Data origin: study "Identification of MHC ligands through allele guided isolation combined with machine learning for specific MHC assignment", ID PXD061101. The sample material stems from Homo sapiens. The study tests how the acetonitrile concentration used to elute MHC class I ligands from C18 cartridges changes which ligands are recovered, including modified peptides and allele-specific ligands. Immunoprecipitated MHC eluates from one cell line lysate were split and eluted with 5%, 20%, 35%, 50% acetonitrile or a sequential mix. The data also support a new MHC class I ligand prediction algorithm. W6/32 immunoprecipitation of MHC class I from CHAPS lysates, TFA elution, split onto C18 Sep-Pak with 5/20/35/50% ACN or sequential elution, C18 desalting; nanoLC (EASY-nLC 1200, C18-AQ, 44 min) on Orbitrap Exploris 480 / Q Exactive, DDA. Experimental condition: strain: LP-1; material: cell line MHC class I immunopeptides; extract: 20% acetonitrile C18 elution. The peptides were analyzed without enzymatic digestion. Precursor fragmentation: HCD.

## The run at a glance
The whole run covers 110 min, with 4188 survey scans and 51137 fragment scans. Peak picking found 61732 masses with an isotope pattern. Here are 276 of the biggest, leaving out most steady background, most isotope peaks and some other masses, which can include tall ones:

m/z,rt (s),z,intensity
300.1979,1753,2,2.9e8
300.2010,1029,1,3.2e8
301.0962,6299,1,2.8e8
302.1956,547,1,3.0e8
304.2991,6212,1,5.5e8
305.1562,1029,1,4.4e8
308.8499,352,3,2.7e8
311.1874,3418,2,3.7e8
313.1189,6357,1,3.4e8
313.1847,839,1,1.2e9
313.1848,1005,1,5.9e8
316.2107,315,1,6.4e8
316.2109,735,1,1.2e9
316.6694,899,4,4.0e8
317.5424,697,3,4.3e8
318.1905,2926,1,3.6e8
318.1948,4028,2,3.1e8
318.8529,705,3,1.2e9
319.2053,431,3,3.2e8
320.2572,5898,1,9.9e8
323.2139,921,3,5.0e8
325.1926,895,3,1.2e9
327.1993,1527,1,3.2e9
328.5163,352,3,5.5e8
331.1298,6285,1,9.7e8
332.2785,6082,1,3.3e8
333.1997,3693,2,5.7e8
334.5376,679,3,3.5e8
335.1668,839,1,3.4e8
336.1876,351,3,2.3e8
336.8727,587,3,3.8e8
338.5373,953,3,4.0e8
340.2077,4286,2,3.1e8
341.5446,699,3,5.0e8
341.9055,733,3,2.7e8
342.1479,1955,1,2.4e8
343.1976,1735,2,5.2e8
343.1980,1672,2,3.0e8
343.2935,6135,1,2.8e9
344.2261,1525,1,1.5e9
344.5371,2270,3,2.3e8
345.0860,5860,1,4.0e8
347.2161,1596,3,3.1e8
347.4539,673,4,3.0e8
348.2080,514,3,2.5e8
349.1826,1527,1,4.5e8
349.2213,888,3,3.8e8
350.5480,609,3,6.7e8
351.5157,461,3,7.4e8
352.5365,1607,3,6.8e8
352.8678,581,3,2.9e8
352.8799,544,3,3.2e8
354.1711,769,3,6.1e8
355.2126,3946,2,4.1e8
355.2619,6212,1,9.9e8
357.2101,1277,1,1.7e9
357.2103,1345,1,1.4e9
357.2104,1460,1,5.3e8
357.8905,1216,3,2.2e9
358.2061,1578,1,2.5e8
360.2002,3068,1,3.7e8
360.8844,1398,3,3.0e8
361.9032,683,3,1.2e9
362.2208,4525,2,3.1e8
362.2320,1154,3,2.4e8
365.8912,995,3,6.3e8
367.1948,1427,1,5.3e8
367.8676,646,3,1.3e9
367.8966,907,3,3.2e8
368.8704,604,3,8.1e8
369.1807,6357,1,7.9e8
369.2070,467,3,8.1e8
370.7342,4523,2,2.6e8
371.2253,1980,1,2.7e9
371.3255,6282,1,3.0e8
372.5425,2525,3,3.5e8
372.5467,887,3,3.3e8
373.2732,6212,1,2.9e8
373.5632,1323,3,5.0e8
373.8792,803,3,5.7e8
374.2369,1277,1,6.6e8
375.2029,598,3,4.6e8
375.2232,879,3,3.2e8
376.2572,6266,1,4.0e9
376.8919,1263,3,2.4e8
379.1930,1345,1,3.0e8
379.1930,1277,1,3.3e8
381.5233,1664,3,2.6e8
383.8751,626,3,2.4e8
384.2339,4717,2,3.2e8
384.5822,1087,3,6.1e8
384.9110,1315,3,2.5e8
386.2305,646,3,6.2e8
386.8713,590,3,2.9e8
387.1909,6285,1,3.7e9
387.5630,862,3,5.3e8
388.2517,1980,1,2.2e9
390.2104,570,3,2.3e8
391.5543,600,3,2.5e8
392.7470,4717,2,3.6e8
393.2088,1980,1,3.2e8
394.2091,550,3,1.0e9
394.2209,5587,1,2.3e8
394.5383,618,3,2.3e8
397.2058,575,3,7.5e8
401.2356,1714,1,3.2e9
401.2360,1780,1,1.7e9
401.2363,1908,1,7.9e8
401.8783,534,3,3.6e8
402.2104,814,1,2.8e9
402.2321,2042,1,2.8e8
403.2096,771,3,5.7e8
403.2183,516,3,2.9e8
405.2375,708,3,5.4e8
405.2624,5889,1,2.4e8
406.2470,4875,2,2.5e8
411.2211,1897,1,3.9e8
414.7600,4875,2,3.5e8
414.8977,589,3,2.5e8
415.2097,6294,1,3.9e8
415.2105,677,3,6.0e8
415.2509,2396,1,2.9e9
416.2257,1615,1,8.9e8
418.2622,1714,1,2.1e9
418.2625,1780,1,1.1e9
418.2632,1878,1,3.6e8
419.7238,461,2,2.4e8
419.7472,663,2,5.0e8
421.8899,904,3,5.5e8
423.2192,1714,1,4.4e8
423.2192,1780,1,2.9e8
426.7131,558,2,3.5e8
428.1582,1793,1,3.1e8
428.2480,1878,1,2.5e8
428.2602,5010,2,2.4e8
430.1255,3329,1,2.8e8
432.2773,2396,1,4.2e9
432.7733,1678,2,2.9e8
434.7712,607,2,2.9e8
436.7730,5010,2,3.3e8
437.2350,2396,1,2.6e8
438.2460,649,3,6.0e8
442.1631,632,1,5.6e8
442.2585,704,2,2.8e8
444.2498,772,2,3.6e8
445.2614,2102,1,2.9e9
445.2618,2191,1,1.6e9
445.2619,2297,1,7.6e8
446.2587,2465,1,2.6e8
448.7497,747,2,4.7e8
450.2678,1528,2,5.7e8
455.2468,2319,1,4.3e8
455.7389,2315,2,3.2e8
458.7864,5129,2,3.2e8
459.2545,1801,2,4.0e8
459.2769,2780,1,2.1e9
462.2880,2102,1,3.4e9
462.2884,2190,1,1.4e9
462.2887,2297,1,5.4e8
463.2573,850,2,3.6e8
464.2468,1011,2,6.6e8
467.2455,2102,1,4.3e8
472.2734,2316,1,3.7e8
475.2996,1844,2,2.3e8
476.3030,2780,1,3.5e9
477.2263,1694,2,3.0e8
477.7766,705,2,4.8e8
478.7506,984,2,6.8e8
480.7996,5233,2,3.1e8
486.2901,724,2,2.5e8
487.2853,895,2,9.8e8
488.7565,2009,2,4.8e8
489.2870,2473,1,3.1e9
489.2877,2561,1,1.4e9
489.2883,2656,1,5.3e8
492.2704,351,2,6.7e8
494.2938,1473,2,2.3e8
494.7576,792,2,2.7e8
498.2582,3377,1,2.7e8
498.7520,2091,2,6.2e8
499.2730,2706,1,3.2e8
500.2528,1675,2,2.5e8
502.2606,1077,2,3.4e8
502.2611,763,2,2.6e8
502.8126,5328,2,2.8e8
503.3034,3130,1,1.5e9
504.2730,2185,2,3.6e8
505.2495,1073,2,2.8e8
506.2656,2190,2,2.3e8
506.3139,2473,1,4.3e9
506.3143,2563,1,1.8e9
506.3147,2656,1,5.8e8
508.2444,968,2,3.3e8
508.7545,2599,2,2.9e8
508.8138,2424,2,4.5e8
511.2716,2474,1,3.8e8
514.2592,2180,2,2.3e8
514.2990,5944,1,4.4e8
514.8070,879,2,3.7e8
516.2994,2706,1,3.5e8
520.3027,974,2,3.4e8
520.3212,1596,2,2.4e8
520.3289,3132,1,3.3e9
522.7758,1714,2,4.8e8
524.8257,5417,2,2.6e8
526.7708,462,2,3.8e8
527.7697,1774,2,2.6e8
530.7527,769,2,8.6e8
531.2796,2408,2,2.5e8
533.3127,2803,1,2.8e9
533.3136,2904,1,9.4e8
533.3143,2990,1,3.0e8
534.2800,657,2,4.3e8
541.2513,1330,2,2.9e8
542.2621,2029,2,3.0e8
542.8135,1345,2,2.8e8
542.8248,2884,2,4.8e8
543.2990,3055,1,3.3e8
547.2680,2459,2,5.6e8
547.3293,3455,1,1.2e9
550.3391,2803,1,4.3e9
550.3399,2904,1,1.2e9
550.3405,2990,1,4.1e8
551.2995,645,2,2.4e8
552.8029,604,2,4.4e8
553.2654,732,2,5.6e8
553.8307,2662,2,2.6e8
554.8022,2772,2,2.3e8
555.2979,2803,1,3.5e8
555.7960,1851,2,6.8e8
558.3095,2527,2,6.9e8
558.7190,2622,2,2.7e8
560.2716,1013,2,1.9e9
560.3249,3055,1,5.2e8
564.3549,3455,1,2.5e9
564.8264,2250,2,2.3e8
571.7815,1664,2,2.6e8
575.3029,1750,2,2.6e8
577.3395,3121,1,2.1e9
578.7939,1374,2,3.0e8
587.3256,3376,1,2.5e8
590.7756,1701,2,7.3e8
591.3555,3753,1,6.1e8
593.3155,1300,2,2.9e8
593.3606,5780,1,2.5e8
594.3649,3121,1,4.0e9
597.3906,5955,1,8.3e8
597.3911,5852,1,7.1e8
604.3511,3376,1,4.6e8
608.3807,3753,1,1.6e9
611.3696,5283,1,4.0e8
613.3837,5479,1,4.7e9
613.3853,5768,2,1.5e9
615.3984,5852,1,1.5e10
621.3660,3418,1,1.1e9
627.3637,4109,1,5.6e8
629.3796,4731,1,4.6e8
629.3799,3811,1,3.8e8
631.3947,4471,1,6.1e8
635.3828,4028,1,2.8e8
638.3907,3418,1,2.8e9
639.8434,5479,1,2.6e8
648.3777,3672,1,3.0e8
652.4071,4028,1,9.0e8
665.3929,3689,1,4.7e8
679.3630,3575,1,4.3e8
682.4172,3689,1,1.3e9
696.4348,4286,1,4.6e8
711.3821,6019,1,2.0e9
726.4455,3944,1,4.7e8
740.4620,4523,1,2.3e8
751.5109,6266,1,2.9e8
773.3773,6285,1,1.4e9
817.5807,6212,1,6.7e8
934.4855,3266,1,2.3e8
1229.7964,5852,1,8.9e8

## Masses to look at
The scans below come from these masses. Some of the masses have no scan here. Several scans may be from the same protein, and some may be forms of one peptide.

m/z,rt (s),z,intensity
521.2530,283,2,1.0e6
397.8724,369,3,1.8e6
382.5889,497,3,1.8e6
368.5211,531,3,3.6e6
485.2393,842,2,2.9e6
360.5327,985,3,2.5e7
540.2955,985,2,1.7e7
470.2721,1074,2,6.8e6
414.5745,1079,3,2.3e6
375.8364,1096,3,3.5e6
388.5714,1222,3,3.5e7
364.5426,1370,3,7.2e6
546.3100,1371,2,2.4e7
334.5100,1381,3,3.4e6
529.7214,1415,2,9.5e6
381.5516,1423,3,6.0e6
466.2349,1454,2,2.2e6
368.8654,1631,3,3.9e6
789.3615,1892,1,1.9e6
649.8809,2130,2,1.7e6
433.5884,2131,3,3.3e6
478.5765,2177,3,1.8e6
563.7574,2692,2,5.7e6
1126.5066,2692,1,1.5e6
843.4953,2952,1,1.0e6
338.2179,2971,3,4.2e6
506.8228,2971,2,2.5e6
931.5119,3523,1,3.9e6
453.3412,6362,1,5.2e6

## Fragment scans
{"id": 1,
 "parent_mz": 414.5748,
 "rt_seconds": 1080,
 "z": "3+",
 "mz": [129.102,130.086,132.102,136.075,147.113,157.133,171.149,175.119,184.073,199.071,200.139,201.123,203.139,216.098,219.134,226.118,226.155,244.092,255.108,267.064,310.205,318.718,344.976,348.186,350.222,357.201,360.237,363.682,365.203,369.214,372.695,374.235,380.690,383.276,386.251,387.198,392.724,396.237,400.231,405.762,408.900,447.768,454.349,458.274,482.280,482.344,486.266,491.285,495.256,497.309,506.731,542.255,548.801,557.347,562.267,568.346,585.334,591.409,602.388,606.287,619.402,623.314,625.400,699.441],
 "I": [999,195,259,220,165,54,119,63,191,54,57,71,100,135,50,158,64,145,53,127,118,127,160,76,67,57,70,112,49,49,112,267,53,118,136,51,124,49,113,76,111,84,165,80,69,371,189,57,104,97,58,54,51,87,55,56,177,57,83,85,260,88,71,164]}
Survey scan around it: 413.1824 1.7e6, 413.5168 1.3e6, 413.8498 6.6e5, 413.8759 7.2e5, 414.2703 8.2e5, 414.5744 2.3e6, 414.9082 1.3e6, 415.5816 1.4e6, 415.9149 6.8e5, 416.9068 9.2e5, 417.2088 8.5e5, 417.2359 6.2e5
Peptide call: RLLVHQFSNK
P(correct): 99%
From: Nipped-B-like protein (NIPBL, Q6KC79)
Annotation:
129.102,y1-H2O+
130.086,y1-NH3+
147.113,y1+
310.205,b5++
348.186,y3+
374.235,b6++
380.690,y6++
383.276,b3+
408.900,prec-NH3+++
447.768,b7++
454.349,a4+
482.280,b8-H2O++
482.344,b4+
491.285,b8++
495.256,y4+
591.409,a5+
606.287,y5-NH3+
619.402,b5+
623.314,y5+

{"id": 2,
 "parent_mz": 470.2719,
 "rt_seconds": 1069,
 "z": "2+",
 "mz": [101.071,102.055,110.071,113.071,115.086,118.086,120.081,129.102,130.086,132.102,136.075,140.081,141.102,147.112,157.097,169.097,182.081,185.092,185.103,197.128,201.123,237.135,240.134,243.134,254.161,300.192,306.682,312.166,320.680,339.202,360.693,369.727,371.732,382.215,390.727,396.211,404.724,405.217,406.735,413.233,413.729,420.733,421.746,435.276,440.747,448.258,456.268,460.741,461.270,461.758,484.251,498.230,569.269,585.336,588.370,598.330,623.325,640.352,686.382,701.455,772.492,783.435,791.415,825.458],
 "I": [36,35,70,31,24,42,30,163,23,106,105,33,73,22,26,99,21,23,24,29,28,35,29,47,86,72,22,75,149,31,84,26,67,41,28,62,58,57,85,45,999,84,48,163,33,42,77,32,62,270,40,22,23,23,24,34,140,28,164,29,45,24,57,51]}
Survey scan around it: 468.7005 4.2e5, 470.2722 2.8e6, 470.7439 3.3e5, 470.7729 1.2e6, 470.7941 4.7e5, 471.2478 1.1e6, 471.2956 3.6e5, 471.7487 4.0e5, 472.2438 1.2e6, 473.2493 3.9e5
Peptide call: PRTERPAL
P(correct): 99%
From: Calcineurin-binding protein cabin-1 (CABIN1, Q9Y6J0)
Annotation:
102.055,E immonium
132.102,y1+
237.135,b2-NH3+
254.161,b2+
300.192,y3+
312.166,b5-NH3++
320.680,b5++
360.693,b6-NH3++
396.211,b7-NH3++
404.724,b7++
413.233,y7-NH3++
421.746,y7++
461.270,prec-H2O++
461.758,prec-NH3++
484.251,b4+
585.336,y5+
623.325,b5-NH3+
640.352,b5+
686.382,y6+
791.415,b7-NH3+
825.458,y7-NH3+

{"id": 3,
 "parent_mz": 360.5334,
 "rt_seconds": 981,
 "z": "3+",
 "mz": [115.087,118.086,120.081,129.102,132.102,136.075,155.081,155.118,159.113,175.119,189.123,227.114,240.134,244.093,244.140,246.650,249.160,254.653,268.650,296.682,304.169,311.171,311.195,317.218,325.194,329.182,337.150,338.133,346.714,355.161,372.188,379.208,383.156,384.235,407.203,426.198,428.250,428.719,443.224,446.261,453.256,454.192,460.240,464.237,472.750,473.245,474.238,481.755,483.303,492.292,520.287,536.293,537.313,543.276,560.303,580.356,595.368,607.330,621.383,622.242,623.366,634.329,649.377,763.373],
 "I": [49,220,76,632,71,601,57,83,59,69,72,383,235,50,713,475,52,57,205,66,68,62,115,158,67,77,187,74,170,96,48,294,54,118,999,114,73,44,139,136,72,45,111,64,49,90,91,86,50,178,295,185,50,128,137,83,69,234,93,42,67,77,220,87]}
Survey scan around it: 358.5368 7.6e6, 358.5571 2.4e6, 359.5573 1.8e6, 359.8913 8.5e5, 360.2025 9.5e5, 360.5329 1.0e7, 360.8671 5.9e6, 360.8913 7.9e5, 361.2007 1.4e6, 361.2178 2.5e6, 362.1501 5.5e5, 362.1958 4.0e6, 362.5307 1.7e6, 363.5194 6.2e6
Peptide call: SRYLNEKAV
P(correct): 99%
From: Phosphatidylinositol-binding clathrin assembly protein (PICALM, Q13492)
Annotation:
118.086,y1+
136.075,Y immonium
159.113,y3++
189.123,y2+
227.114,b2-NH3+
244.093,internal NE
244.140,b2+
311.171,internal EKA-H2O
317.218,y3+
329.182,internal EKA
372.188,internal NEK
379.208,a3+
407.203,b3+
428.250,y4-H2O+
443.224,internal NEKA
446.261,y4+
472.750,b8-H2O++
473.245,b8-NH3++
481.755,b8++
492.292,a4+
520.287,b4+
543.276,y5-NH3+
560.303,y5+
634.329,b5+
763.373,b6+

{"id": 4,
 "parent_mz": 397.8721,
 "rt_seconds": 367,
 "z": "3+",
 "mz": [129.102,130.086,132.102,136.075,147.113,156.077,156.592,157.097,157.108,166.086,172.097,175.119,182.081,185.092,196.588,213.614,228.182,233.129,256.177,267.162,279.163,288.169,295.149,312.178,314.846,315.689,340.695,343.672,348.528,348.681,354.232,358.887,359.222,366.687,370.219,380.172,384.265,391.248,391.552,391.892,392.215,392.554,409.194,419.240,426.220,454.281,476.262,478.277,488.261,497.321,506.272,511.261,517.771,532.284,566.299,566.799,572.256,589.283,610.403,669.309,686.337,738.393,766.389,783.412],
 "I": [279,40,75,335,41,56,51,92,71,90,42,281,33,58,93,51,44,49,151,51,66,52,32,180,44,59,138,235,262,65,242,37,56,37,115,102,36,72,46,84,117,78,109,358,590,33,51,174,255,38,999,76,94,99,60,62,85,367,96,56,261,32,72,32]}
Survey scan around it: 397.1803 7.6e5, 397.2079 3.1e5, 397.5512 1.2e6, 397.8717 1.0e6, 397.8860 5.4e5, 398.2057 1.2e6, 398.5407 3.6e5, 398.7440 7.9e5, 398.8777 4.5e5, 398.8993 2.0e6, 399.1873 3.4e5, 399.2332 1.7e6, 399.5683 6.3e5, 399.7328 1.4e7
Peptide call: RVYSPYNHR
P(correct): 99%
From: E3 ubiquitin-protein ligase Topors (TOPORS, Q9NS56)
Annotation:
136.075,Y immonium
156.592,y2++
157.097,internal SP-CO
157.108,y1-H2O+
175.119,y1+
185.092,internal SP
213.614,y3++
228.182,a2+
256.177,b2+
295.149,y4++
312.178,y2+
343.672,y5++
391.248,a3+
409.194,y3-NH3+
419.240,b3+
426.220,y3+
478.277,a4+
488.261,b4-H2O+
506.272,b4+
572.256,y4-NH3+
589.283,y4+
669.309,y5-NH3+
686.337,y5+
738.393,a6+
766.389,b6+

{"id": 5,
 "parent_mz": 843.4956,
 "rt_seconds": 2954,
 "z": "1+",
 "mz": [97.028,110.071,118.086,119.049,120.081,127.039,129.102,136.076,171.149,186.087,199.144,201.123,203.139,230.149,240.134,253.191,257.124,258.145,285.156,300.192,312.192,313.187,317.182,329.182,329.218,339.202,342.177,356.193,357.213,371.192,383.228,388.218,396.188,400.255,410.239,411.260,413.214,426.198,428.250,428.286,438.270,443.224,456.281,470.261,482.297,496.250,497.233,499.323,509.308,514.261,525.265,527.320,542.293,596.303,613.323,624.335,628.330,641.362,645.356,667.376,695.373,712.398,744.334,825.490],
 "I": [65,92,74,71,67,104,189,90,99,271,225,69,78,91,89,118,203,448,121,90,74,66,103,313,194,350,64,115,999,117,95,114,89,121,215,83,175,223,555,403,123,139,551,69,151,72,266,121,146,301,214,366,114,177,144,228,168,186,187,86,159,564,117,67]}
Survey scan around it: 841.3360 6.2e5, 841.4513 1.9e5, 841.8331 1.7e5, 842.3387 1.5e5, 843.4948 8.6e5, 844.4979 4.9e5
Peptide call: VVTGVANAL
P(correct): 99%
From: Hemoglobin fetal subunit beta (P02081, Bos taurus) (or a close relative), a common contaminant
Annotation:
171.149,a2+
186.087,internal AN
199.144,b2+
201.123,internal VT
203.139,y2+
240.134,internal VTG-H2O
257.124,internal ANA
258.145,internal VTG
285.156,internal VAN
300.192,b3+
317.182,y3+
329.182,internal TGVA
329.218,a4+
339.202,b4-H2O+
342.177,internal GVAN
356.193,internal VANA
357.213,b4+
371.192,y4-NH3+
388.218,y4+
428.286,a5+
438.270,b5-H2O+
456.281,b5+
470.261,y5-NH3+
499.323,a6+
509.308,b6-H2O+
527.320,b6+
624.335,b7-NH3+
628.330,y7-NH3+
641.362,b7+
645.356,y7+
695.373,b8-NH3+
712.398,b8+
825.490,prec-H2O+

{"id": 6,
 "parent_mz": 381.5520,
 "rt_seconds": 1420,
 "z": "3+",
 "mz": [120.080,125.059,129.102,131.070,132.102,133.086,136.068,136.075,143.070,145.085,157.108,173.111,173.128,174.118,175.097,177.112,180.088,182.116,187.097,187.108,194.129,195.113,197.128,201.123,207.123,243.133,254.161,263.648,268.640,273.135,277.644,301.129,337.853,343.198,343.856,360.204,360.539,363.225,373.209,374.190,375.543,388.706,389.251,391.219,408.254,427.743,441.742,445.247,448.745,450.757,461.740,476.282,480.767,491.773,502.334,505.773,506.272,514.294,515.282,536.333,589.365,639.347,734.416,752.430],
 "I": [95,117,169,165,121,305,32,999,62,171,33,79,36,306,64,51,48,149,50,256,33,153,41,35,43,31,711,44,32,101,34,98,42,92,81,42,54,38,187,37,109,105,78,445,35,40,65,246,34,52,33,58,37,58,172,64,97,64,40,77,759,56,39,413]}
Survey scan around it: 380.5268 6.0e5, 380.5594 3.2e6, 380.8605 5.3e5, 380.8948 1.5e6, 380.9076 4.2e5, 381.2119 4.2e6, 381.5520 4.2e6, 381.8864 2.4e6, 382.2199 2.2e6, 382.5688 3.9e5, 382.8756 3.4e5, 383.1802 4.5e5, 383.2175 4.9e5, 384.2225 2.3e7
Peptide call: RPHYSLRTL
P(correct): 99%
From: Midasin (MDN1, Q9NU22)
Annotation:
132.102,y1+
136.075,Y immonium
173.128,internal SL-CO
187.108,b3-H2O++
201.123,internal SL
254.161,b2+
268.640,b4-H2O++
273.135,internal HY-CO
277.644,b4++
301.129,internal HY
363.225,a3+
373.209,b3-H2O+
374.190,b3-NH3+
389.251,y3+
391.219,b3+
445.247,y7++
502.334,y4+
506.272,b8++
589.365,y5+
734.416,y6-H2O+
752.430,y6+

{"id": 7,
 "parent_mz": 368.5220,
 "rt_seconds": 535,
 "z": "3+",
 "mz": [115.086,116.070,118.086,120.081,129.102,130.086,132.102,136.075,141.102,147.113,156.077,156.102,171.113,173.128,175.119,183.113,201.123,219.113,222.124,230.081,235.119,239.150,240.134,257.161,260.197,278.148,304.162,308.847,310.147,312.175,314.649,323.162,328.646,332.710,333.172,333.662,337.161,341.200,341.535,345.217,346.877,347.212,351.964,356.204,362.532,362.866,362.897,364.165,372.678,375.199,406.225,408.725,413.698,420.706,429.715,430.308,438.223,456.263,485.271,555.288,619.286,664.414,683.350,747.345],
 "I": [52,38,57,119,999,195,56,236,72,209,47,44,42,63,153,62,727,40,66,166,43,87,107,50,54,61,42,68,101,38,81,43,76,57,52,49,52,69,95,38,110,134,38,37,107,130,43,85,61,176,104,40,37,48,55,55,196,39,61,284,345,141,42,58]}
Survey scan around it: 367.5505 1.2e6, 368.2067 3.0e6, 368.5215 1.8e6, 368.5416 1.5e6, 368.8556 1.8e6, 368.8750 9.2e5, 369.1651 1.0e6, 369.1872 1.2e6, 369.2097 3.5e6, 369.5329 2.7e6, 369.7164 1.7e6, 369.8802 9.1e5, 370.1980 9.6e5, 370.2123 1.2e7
Peptide call: DLKQPM[Oxidation]AER
P(correct): 99%
From: Microtubule-actin cross-linking factor 1, isoforms 1/2/3/4/5 (MACF1, Q9UPN3)
Annotation:
175.119,y1+
201.123,a2+
278.148,y5-CH4SO++
304.162,y2+
310.147,y5++
375.199,y3+
406.225,y7-CH4SO++
429.715,y7-NH3++
438.223,y7++
485.271,b4+
555.288,y5-CH4SO+
619.286,y5+
683.350,y6-CH4SO+
747.345,y6+

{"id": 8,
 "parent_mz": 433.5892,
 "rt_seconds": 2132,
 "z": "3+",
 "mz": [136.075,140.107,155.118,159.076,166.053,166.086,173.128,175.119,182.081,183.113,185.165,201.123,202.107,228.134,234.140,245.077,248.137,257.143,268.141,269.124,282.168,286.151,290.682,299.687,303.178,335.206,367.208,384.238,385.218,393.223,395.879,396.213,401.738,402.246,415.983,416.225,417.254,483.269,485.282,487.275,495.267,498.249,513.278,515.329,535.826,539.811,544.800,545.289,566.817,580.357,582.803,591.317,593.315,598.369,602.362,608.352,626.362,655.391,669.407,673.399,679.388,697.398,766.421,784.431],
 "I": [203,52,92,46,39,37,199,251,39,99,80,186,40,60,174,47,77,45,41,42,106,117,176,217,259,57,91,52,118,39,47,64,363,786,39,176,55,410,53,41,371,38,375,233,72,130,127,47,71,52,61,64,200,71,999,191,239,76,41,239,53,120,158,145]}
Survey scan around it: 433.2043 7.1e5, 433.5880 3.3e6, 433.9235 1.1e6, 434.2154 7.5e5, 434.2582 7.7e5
Peptide call: EVRQIASIVQR
P(correct): 99%
From: Histone-lysine N-methyltransferase 2C (KMT2C, Q8NEZ4)
Annotation:
159.076,internal AS
175.119,y1+
201.123,a2+
228.134,internal VQ
248.137,b4-H2O++
257.143,b4++
286.151,y2-NH3+
303.178,y2+
367.208,b3-H2O+
384.238,y3-H2O+
385.218,b3+
402.246,y3+
485.282,a4+
495.267,b4-H2O+
513.278,b4+
515.329,y4+
535.826,y9++
598.369,a5+
602.362,y5+
608.352,b5-H2O+
626.362,b5+
655.391,y6-H2O+
669.407,a6+
673.399,y6+
679.388,b6-H2O+
697.398,b6+
766.421,b7-H2O+
784.431,b7+

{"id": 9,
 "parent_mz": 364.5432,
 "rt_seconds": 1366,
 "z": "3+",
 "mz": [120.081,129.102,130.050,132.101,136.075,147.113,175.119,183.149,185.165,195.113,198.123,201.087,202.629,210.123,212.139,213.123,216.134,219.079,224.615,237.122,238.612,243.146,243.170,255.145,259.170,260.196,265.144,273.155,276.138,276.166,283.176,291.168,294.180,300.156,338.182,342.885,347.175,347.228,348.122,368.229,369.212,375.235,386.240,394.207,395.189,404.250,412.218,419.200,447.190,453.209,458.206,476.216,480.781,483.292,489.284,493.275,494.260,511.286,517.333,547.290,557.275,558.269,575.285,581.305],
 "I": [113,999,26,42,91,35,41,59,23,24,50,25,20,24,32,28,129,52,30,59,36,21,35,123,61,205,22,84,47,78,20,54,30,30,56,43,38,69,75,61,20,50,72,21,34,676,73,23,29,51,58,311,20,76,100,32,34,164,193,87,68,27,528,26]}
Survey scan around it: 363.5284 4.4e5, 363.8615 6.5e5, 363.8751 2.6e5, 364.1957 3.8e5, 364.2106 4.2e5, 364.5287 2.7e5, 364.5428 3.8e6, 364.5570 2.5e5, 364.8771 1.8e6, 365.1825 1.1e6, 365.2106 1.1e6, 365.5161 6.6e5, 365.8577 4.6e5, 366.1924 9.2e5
Peptide call: KM[Oxidation]AEVIGSKL
P(correct): 99%
From: Midasin (MDN1, Q9NU22)
Annotation:
132.101,y1+
198.123,internal SK-H2O
201.087,internal AE
202.629,y4++
212.139,b2-CH4SO+
216.134,internal SK
219.079,internal M[Oxidation]A
238.612,b4++
243.170,y2-NH3+
255.145,internal GSK-H2O
259.170,y5++
260.196,y2+
273.155,internal GSK
276.138,b2+
283.176,b3-CH4SO+
300.156,internal AEV
347.175,b3+
347.228,y3+
348.122,internal M[Oxidation]AE
386.240,y4-H2O+
404.250,y4+
412.218,b4-CH4SO+
447.190,internal M[Oxidation]AEV
458.206,b4-H2O+
476.216,b4+
511.286,b5-CH4SO+
517.333,y5+
547.290,a5+
557.275,b5-H2O+
575.285,b5+

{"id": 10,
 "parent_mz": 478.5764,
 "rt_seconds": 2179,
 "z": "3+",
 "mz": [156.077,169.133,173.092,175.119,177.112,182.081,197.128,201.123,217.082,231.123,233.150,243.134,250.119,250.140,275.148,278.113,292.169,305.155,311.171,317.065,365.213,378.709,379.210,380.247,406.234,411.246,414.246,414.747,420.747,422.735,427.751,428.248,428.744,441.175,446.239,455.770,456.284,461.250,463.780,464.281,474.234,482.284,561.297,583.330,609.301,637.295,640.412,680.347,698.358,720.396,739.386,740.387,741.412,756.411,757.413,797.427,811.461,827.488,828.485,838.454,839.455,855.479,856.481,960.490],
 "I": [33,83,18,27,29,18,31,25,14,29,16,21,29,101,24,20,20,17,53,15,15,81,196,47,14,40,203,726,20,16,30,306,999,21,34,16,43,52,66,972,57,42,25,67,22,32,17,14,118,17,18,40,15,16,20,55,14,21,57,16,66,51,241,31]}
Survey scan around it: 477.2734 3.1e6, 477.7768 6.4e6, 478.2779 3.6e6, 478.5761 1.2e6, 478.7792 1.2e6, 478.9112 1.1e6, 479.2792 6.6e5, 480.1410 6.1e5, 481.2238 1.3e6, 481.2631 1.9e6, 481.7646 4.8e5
Peptide call: PVNYYVDTAVRH
P(correct): 90%
From: Small ribosomal subunit protein uS3 (RPS3, P23396)
Annotation:
156.077,y1+
169.133,a2+
197.128,b2+
292.169,y5++
311.171,b3+
411.246,y3+
446.239,a4+
474.234,b4+
482.284,y4+
583.330,y5+
609.301,a5+
637.295,b5+
680.347,y6-H2O+
698.358,y6+
797.427,y7+
960.490,y8+

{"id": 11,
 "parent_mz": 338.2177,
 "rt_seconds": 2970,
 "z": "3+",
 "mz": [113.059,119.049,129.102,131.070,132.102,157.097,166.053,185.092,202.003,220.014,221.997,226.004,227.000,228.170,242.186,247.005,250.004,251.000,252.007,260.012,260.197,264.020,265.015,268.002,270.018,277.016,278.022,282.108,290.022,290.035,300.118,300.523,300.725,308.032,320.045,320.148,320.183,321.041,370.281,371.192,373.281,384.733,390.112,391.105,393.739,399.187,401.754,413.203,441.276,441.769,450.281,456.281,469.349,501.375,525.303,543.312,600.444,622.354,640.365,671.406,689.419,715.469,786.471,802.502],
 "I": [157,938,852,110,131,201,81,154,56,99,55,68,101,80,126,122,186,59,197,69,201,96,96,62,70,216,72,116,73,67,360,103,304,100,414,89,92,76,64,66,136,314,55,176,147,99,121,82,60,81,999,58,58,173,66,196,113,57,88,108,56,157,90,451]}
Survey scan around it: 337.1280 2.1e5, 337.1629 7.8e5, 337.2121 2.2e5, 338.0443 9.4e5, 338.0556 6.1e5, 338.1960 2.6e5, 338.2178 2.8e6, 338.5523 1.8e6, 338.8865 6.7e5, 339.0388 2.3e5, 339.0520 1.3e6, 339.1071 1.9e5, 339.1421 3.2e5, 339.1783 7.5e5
Peptide call: LPSDVKLKL
P(correct): 99%
From: Helicase MOV-10 (MOV10, Q9HCE1)
Annotation:
132.102,y1+
242.186,y2-H2O+
260.197,y2+
282.108,internal PSD-H2O
300.118,internal PSD
300.523,y8+++
300.725,y5++
370.281,internal KLK
373.281,y3+
399.187,internal PSDV
401.754,y7++
413.203,b4+
441.276,b8++
441.769,y8-NH3++
450.281,y8++
456.281,internal DVKL
469.349,internal VKLK
501.375,y4+
600.444,y5+
622.354,b6-H2O+
640.365,b6+
715.469,y6+
802.502,y7+

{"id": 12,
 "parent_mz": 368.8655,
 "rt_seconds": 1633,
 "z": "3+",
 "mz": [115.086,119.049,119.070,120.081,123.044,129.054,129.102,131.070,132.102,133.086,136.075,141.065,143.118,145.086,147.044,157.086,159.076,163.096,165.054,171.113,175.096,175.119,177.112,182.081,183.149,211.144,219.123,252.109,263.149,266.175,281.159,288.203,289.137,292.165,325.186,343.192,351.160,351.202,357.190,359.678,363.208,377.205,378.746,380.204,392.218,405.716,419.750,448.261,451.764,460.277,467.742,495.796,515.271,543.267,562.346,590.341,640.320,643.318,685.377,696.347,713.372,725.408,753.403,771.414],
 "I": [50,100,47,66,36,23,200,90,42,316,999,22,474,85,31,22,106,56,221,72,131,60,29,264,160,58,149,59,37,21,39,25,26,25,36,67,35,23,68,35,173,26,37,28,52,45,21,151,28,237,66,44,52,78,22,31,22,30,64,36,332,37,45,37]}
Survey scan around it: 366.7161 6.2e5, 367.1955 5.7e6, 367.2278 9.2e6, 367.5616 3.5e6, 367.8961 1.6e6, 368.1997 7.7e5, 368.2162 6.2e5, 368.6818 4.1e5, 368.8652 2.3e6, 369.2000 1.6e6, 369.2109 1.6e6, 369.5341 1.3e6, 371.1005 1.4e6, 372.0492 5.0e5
Peptide call: GLYKNHPLY
P(correct): 99%
From: DNA repair protein complementing XP-C cells (XPC, Q01831)
Annotation:
136.075,Y immonium
143.118,a2+
171.113,b2+
182.081,y1+
183.149,internal PL-CO
211.144,internal PL
252.109,internal NH
292.165,internal YK
357.190,b6++
380.204,internal KNH
392.218,y3+
405.716,b7++
467.742,y7++
543.267,internal YKNH
643.318,y5+
685.377,a6+
696.347,b6-NH3+
713.372,b6+
771.414,y6+

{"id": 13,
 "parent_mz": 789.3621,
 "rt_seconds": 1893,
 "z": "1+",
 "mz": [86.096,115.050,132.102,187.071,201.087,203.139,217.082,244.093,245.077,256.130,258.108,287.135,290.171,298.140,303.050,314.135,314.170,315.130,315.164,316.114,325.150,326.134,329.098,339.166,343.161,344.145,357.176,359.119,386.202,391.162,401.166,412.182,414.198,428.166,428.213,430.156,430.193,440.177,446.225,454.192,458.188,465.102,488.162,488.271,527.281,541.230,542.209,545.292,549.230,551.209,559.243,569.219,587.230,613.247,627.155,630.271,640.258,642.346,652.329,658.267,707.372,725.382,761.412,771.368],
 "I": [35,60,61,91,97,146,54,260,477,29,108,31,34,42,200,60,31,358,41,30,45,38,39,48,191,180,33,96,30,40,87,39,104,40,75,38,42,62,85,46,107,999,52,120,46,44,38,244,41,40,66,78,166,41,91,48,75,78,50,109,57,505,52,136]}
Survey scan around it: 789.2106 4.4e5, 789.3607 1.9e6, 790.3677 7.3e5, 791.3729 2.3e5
Peptide call: DEVGGEAL
P(correct): 98%
From: Hemoglobin fetal subunit beta (P02081, Bos taurus) (or a close relative), a common contaminant
Annotation:
86.096,L/I immonium
132.102,y1+
203.139,y2+
217.082,a2+
244.093,internal GGE
245.077,b2+
258.108,internal GEA
314.170,y3-H2O+
315.130,internal GGEA
343.161,internal EVGG
344.145,b3+
401.166,b4+
428.213,y5-H2O+
430.193,a5+
440.177,b5-H2O+
446.225,y5+
458.188,b5+
527.281,y6-H2O+
545.292,y6+
569.219,b6-H2O+
587.230,b6+
630.271,a7+
640.258,b7-H2O+
658.267,b7+

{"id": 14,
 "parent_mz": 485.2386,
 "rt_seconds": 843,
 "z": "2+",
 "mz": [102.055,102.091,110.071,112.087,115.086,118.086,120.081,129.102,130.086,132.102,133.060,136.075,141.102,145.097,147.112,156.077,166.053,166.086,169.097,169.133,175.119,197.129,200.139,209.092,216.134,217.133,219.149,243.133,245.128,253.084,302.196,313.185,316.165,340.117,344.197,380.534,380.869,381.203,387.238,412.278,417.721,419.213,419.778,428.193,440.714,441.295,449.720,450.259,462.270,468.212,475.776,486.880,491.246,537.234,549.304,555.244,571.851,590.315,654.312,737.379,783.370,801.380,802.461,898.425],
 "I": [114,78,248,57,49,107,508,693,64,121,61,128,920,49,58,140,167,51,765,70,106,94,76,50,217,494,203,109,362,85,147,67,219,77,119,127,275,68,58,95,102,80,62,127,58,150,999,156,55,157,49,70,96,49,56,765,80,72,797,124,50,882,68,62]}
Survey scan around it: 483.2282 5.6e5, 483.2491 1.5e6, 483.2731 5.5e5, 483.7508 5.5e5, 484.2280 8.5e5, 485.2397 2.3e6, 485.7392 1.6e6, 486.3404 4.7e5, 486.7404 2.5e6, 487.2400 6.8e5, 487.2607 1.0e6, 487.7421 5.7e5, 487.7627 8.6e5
Peptide call: APFVSKSSM[Oxidation]
P(correct): 99%
From: Uncharacterized protein FLJ45252 (Q6ZSR9)
Annotation:
102.055,y1-CH4SO+
120.081,F immonium
141.102,a2+
166.053,y1+
169.097,b2+
216.134,internal SK
217.133,internal PF-CO
245.128,internal PF
253.084,y2+
316.165,b3+
340.117,y3+
344.197,internal PFV
417.721,y8-CH4SO++
440.714,y8-H2O++
449.720,y8++
462.270,internal FVSK
468.212,y4+
491.246,y5-CH4SO+
537.234,y5-H2O+
555.244,y5+
590.315,y6-CH4SO+
654.312,y6+
737.379,y7-CH4SO+
783.370,y7-H2O+
801.380,y7+
898.425,y8+

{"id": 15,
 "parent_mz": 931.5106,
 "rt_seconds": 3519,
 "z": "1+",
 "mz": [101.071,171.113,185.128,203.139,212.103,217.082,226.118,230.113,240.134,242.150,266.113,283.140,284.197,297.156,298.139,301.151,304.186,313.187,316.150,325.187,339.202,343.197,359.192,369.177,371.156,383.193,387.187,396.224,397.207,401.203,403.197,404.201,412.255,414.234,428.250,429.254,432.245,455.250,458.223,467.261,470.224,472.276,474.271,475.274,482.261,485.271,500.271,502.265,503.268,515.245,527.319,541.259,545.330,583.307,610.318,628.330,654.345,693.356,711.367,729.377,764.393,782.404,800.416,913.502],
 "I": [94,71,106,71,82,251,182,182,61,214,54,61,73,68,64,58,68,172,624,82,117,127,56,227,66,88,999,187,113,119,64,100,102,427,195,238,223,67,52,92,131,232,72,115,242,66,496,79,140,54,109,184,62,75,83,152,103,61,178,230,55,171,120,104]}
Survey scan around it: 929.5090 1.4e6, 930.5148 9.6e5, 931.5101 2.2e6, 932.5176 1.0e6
Peptide call: SEVALQTAL
P(correct): 99%
From: Protein furry homolog-like (FRYL, O94915) (or a close relative)
Annotation:
101.071,Q immonium
171.113,internal VA
185.128,y2-H2O+
203.139,y2+
212.103,internal QT-H2O
217.082,b2+
230.113,internal QT
242.150,internal LQ
283.140,internal QTA-H2O
284.197,internal VAL
301.151,internal QTA
304.186,y3+
313.187,internal ALQ
316.150,b3+
325.187,internal LQT-H2O
343.197,internal LQT
359.192,a4+
369.177,b4-H2O+
387.187,b4+
412.255,internal VALQ
414.234,y4-H2O+
432.245,y4+
472.276,a5+
482.261,b5-H2O+
500.271,b5+
527.319,y5-H2O+
545.330,y5+
610.318,b6-H2O+
628.330,b6+
711.367,b7-H2O+
729.377,b7+
782.404,b8-H2O+
800.416,b8+
913.502,prec-H2O+

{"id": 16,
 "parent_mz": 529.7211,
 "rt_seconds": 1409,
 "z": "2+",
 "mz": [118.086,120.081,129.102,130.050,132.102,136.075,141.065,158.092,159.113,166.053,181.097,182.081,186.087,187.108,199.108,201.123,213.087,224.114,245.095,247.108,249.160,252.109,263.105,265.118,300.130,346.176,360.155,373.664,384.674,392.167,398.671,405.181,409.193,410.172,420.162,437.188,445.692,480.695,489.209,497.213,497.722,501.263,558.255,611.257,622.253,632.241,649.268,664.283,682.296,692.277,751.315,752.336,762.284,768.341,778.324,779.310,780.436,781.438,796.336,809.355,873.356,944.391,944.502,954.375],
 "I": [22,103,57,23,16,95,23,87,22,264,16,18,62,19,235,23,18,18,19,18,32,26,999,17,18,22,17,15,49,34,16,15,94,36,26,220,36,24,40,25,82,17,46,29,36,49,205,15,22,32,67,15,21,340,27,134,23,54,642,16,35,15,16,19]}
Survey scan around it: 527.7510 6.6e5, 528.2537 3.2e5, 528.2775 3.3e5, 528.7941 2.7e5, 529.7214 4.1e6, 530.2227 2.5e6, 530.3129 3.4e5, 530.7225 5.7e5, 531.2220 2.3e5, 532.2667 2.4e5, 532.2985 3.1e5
Peptide call: NANHPDFPM[Oxidation]
P(correct): 99%
From: Cytoplasmic dynein 1 heavy chain 1 (DYNC1H1, Q14204)
Annotation:
120.081,F immonium
158.092,a2+
166.053,y1+
186.087,b2+
199.108,y2-CH4SO+
213.087,internal PD
224.114,internal NH-CO
245.095,y2-H2O+
252.109,internal NH
263.105,y2+
300.130,b3+
346.176,y3-CH4SO+
360.155,internal PDF
398.671,b7++
409.193,a4+
410.172,y3+
420.162,b4-NH3+
437.188,b4+
497.213,internal HPDF
497.722,prec-CH4SO++
558.255,y5-CH4SO+
622.253,y5+
632.241,b6-NH3+
649.268,b6+
768.341,a7+
778.324,b7-H2O+
779.310,b7-NH3+
796.336,b7+
809.355,y7-CH4SO+
873.356,y7+
944.391,y8+

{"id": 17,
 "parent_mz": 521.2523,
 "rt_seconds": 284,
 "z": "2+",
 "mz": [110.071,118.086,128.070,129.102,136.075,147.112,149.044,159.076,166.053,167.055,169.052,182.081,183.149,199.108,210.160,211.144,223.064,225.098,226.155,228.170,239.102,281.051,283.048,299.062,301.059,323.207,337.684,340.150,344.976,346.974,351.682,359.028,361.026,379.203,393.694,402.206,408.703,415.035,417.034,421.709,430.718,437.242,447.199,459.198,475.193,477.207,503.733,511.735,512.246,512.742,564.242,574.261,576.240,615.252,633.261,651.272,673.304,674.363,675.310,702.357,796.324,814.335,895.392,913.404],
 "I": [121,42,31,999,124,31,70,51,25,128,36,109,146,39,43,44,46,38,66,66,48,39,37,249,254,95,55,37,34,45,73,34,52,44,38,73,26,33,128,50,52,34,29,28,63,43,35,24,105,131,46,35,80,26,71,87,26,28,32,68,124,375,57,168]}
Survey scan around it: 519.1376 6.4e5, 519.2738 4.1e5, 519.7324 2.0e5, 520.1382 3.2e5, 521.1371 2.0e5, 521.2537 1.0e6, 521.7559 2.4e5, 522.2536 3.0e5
Peptide call: KVYSSHTGY
P(correct): 99%
From: Large ribosomal subunit protein uL13m (MRPL13, Q9BYD1)
Annotation:
110.071,H immonium
136.075,Y immonium
182.081,y1+
210.160,b2-H2O+
211.144,b2-NH3+
228.170,b2+
239.102,y2+
340.150,y3+
351.682,b6++
393.694,b7-NH3++
402.206,b7++
421.709,b8-H2O++
430.718,b8++
459.198,y4-H2O+
475.193,internal YSSH
477.207,y4+
512.246,prec-H2O++
512.742,prec-NH3++
564.242,y5+
633.261,y6-H2O+
651.272,y6+
674.363,a6+
702.357,b6+
796.324,y7-H2O+
814.335,y7+
895.392,y8-H2O+
913.404,y8+

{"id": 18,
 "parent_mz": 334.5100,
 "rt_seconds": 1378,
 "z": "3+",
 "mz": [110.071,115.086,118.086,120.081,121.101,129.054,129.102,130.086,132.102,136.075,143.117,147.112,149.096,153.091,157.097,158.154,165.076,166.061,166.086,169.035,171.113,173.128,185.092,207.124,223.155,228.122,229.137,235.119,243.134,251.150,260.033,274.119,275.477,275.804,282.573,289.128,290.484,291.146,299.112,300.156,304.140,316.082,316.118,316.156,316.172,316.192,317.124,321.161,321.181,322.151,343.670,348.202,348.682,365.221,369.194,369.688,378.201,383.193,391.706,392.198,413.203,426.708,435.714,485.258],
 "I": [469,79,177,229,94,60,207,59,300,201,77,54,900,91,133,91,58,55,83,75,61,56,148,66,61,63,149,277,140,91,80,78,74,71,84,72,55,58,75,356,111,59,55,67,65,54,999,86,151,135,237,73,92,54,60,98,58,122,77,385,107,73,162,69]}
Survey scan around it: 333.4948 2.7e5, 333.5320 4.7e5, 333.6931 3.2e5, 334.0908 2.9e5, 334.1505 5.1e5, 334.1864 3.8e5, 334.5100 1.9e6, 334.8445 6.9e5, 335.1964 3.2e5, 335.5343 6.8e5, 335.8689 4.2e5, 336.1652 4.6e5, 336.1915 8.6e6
Peptide call: SPHLPHNSL
P(correct): 95%
From: Histone-lysine N-methyltransferase 2C (KMT2C, Q8NEZ4)
Annotation:
110.071,H immonium
132.102,y1+
157.097,a2+
185.092,b2+
304.140,b3-H2O+
322.151,b3+
348.202,internal PHL
383.193,b7-H2O++
392.198,b7++
426.708,b8-H2O++
435.714,b8++
485.258,internal HLPH

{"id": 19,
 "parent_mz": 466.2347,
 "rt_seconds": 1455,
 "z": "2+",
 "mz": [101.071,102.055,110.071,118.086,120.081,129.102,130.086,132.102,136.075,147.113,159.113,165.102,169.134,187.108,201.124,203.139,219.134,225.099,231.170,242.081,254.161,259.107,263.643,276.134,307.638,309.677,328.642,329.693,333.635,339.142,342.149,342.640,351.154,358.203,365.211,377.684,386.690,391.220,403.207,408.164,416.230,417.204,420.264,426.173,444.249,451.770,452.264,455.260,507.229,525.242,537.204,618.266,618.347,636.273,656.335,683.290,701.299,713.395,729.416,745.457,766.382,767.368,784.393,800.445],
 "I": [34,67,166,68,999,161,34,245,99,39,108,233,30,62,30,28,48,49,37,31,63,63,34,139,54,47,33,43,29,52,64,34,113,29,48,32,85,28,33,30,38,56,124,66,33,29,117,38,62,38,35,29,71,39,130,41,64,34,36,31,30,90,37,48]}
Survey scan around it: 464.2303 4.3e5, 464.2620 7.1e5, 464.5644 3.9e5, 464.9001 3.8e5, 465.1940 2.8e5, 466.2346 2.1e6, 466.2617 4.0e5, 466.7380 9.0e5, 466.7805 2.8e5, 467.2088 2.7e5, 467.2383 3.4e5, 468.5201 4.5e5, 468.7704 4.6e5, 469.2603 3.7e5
Peptide call: FQNSHSVL
P(correct): 99%
From: NPC intracellular cholesterol transporter 1 (NPC1, O15118)
Annotation:
101.071,Q immonium
110.071,H immonium
120.081,F immonium
132.102,y1+
159.113,internal SV-CO
187.108,internal SV
225.099,internal SH
231.170,y2+
259.107,b2-NH3+
276.134,b2+
307.638,b5++
339.142,internal NSH
342.149,b6-H2O++
342.640,b6-NH3++
351.154,b6++
426.173,internal NSHS
455.260,y4+
656.335,y6+
683.290,b6-H2O+
701.299,b6+
766.382,y7-H2O+
767.368,y7-NH3+
784.393,y7+

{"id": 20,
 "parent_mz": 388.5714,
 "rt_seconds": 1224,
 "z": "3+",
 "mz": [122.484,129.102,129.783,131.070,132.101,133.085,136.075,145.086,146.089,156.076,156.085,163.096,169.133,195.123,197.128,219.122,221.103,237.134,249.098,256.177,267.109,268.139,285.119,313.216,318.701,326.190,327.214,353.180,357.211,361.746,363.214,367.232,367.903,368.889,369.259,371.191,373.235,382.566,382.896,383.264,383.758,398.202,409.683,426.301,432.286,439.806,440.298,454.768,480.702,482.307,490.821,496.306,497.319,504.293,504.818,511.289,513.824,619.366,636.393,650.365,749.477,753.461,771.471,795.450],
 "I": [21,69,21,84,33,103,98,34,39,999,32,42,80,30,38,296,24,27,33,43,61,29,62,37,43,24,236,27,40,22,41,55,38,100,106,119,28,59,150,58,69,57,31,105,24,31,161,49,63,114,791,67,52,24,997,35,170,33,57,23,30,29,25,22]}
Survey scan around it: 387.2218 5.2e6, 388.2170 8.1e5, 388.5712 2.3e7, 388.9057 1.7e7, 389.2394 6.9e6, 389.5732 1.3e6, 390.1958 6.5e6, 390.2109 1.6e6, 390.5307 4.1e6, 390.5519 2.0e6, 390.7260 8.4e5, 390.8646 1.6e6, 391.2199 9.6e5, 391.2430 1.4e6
Peptide call: RVIQRILEH
P(correct): 99%
From: Pumilio homolog 2 (PUM2, Q8TB72) (or a close relative)
Annotation:
156.076,y1+
256.177,b2+
267.109,y2-H2O+
285.119,y2+
318.701,b5-NH3++
327.214,b5++
369.259,b3+
382.566,prec-H2O+++
382.896,prec-NH3+++
383.758,b6++
398.202,y3+
440.298,b7++
454.768,y7++
496.306,b8-NH3++
497.319,b4+
504.818,b8++
511.289,y4+
636.393,b5-NH3+
650.365,y5-NH3+
749.477,b6-NH3+
795.450,y6+

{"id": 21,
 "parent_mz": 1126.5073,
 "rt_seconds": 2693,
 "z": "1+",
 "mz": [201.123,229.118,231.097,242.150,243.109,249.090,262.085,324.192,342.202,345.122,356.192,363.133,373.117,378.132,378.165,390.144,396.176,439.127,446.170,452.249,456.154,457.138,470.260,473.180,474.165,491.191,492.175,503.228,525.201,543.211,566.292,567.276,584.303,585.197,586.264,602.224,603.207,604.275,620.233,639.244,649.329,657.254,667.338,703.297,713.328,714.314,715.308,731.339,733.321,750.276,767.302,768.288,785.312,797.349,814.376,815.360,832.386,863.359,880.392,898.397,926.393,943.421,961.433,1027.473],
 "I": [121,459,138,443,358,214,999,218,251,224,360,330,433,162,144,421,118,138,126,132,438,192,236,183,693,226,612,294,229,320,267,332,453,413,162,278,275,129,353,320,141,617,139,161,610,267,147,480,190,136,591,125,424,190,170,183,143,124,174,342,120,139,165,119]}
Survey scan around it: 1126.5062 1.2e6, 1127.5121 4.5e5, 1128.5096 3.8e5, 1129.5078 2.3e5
Peptide call: EVIQNM[Oxidation]TEF
P(correct): 99%
From: Insulin-degrading enzyme (IDE, P14735)
Annotation:
201.123,a2+
229.118,b2+
231.097,internal TE
242.150,internal IQ
243.109,internal QN
249.090,internal M[Oxidation]T
262.085,internal NM[Oxidation]
342.202,b3+
345.122,internal NM[Oxidation]T-H2O
356.192,internal IQN
363.133,internal NM[Oxidation]T
378.132,internal M[Oxidation]TE
378.165,y3-H2O+
390.144,internal QNM[Oxidation]
396.176,y3+
452.249,b4-H2O+
470.260,b4+
491.191,internal QNM[Oxidation]T
492.175,internal NM[Oxidation]TE
503.228,internal IQNM[Oxidation]
525.201,y4-H2O+
543.211,y4+
566.292,b5-H2O+
567.276,b5-NH3+
584.303,b5+
639.244,y5-H2O+
657.254,y5+
667.338,b6-CH4SO+
713.328,b6-H2O+
714.314,b6-NH3+
731.339,b6+
767.302,y6-H2O+
768.288,y6-NH3+
785.312,y6+
814.376,b7-H2O+
815.360,b7-NH3+
832.386,b7+
880.392,y7-H2O+
898.397,y7+
943.421,b8-H2O+
961.433,b8+

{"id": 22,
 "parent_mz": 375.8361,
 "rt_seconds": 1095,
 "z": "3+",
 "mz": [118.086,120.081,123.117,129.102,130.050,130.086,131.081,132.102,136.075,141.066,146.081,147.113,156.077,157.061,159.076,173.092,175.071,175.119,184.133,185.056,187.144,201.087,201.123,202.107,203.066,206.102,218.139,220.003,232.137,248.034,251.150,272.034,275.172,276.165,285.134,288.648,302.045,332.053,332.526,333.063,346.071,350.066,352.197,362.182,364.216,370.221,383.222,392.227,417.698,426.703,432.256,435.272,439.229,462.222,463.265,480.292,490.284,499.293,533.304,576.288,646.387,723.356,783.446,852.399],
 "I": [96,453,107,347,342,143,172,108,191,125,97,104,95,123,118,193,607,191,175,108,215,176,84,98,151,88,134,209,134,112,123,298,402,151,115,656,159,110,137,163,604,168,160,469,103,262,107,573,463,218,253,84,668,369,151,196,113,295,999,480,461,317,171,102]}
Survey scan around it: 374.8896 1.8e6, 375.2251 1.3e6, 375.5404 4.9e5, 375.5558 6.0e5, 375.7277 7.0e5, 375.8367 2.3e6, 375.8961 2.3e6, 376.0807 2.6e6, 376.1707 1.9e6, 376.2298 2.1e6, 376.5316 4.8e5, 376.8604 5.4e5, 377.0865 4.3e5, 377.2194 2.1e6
Peptide call: DSAEFHYTR
P(correct): 99%
From: Zinc finger and BTB domain-containing protein 43 (ZBTB43, O43298)
Annotation:
120.081,F immonium
136.075,Y immonium
175.071,a2+
175.119,y1+
185.056,b2-H2O+
203.066,b2+
276.165,y2+
288.648,y4++
362.182,y5++
417.698,y6-H2O++
426.703,y6++
439.229,y3+
462.222,y7++
576.288,y4+
723.356,y5+
852.399,y6+

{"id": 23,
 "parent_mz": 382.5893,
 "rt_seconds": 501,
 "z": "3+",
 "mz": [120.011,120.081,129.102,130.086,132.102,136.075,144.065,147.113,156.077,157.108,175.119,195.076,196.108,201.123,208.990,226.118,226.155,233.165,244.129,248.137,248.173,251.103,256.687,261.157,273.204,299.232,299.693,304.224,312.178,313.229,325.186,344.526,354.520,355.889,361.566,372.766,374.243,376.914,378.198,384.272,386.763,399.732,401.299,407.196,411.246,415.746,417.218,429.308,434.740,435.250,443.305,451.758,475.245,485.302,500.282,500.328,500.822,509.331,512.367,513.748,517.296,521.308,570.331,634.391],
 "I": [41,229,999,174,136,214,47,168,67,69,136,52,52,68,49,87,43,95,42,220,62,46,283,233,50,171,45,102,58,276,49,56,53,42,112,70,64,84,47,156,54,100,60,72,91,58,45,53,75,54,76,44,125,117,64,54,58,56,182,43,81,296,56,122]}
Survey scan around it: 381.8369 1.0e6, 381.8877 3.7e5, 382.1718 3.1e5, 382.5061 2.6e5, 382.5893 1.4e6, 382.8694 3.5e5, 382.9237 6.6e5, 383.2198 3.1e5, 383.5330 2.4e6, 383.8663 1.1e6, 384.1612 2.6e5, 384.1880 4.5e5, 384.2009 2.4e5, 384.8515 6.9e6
Peptide call: RVKKIFLNK
P(correct): 99%
From: Protein furry homolog-like (FRYL, O94915)
Annotation:
120.081,b2-NH3++
129.102,y1-H2O+
130.086,y1-NH3+
147.113,y1+
244.129,y2-NH3+
248.173,b4-NH3++
256.687,b4++
261.157,y2+
304.224,b5-H2O++
313.229,b5++
374.243,y3+
376.914,prec-NH3+++
384.272,b3+
386.763,b6++
443.305,b7++
500.328,b8++
512.367,b4+
521.308,y4+
634.391,y5+

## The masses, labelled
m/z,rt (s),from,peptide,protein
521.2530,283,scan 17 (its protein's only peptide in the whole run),KVYSSHTGY,MRPL13 (rests on one peptide)
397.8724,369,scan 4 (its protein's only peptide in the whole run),RVYSPYNHR,TOPORS (rests on one peptide)
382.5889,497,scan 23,RVKKIFLNK,FRYL
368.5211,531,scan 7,DLKQPM[Oxidation]AER,MACF1
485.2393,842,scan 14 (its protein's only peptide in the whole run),APFVSKSSM[Oxidation],Uncharacterized protein FLJ45252 (Q6ZSR9) (rests on one peptide)
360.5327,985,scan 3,SRYLNEKAV,PICALM
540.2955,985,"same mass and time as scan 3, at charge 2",SRYLNEKAV,PICALM
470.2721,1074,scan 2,PRTERPAL,CABIN1
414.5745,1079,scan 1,RLLVHQFSNK,NIPBL
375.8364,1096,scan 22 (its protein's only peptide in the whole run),DSAEFHYTR,ZBTB43 (rests on one peptide)
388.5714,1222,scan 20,RVIQRILEH,PUM2 (or a close relative)
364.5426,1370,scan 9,KM[Oxidation]AEVIGSKL,MDN1
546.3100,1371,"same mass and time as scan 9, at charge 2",KM[Oxidation]AEVIGSKL,MDN1
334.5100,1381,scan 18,SPHLPHNSL,KMT2C
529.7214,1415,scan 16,NANHPDFPM[Oxidation],DYNC1H1
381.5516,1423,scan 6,RPHYSLRTL,MDN1
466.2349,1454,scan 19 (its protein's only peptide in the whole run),FQNSHSVL,NPC1 (rests on one peptide)
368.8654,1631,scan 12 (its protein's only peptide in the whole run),GLYKNHPLY,XPC (rests on one peptide)
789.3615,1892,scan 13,DEVGGEAL,"Hemoglobin fetal subunit beta (P02081) of Bos taurus (or a close relative), a contaminant"
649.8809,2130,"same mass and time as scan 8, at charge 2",EVRQIASIVQR,KMT2C
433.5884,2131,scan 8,EVRQIASIVQR,KMT2C
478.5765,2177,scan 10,PVNYYVDTAVRH,RPS3
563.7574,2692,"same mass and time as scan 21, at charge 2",EVIQNM[Oxidation]TEF,IDE
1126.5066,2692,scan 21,EVIQNM[Oxidation]TEF,IDE
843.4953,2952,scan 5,VVTGVANAL,"Hemoglobin fetal subunit beta (P02081) of Bos taurus (or a close relative), a contaminant"
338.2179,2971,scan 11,LPSDVKLKL,MOV10
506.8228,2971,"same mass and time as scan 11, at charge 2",LPSDVKLKL,MOV10
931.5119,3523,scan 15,SEVALQTAL,FRYL (or a close relative)
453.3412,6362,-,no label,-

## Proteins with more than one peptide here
- Scans 5 and 13: 2 peptides of Hemoglobin fetal subunit beta (P02081, Bos taurus), a common contaminant. These scans cover residues 20-27 and 132-140 of its 145 residues.
- Scans 6 and 9: 2 peptides of Midasin (MDN1, Q9NU22). These scans cover residues 592-601 and 959-967 of its 5596 residues.
- Scans 8 and 18: 2 peptides of Histone-lysine N-methyltransferase 2C (KMT2C, Q8NEZ4). These scans cover residues 1569-1577 and 4531-4541 of its 4911 residues.
- Scans 15 and 23: 2 peptides of Protein furry homolog-like (FRYL, O94915). These scans cover residues 484-492 and 1810-1818 of its 3013 residues. 1 of the peptides could also come from a close relative.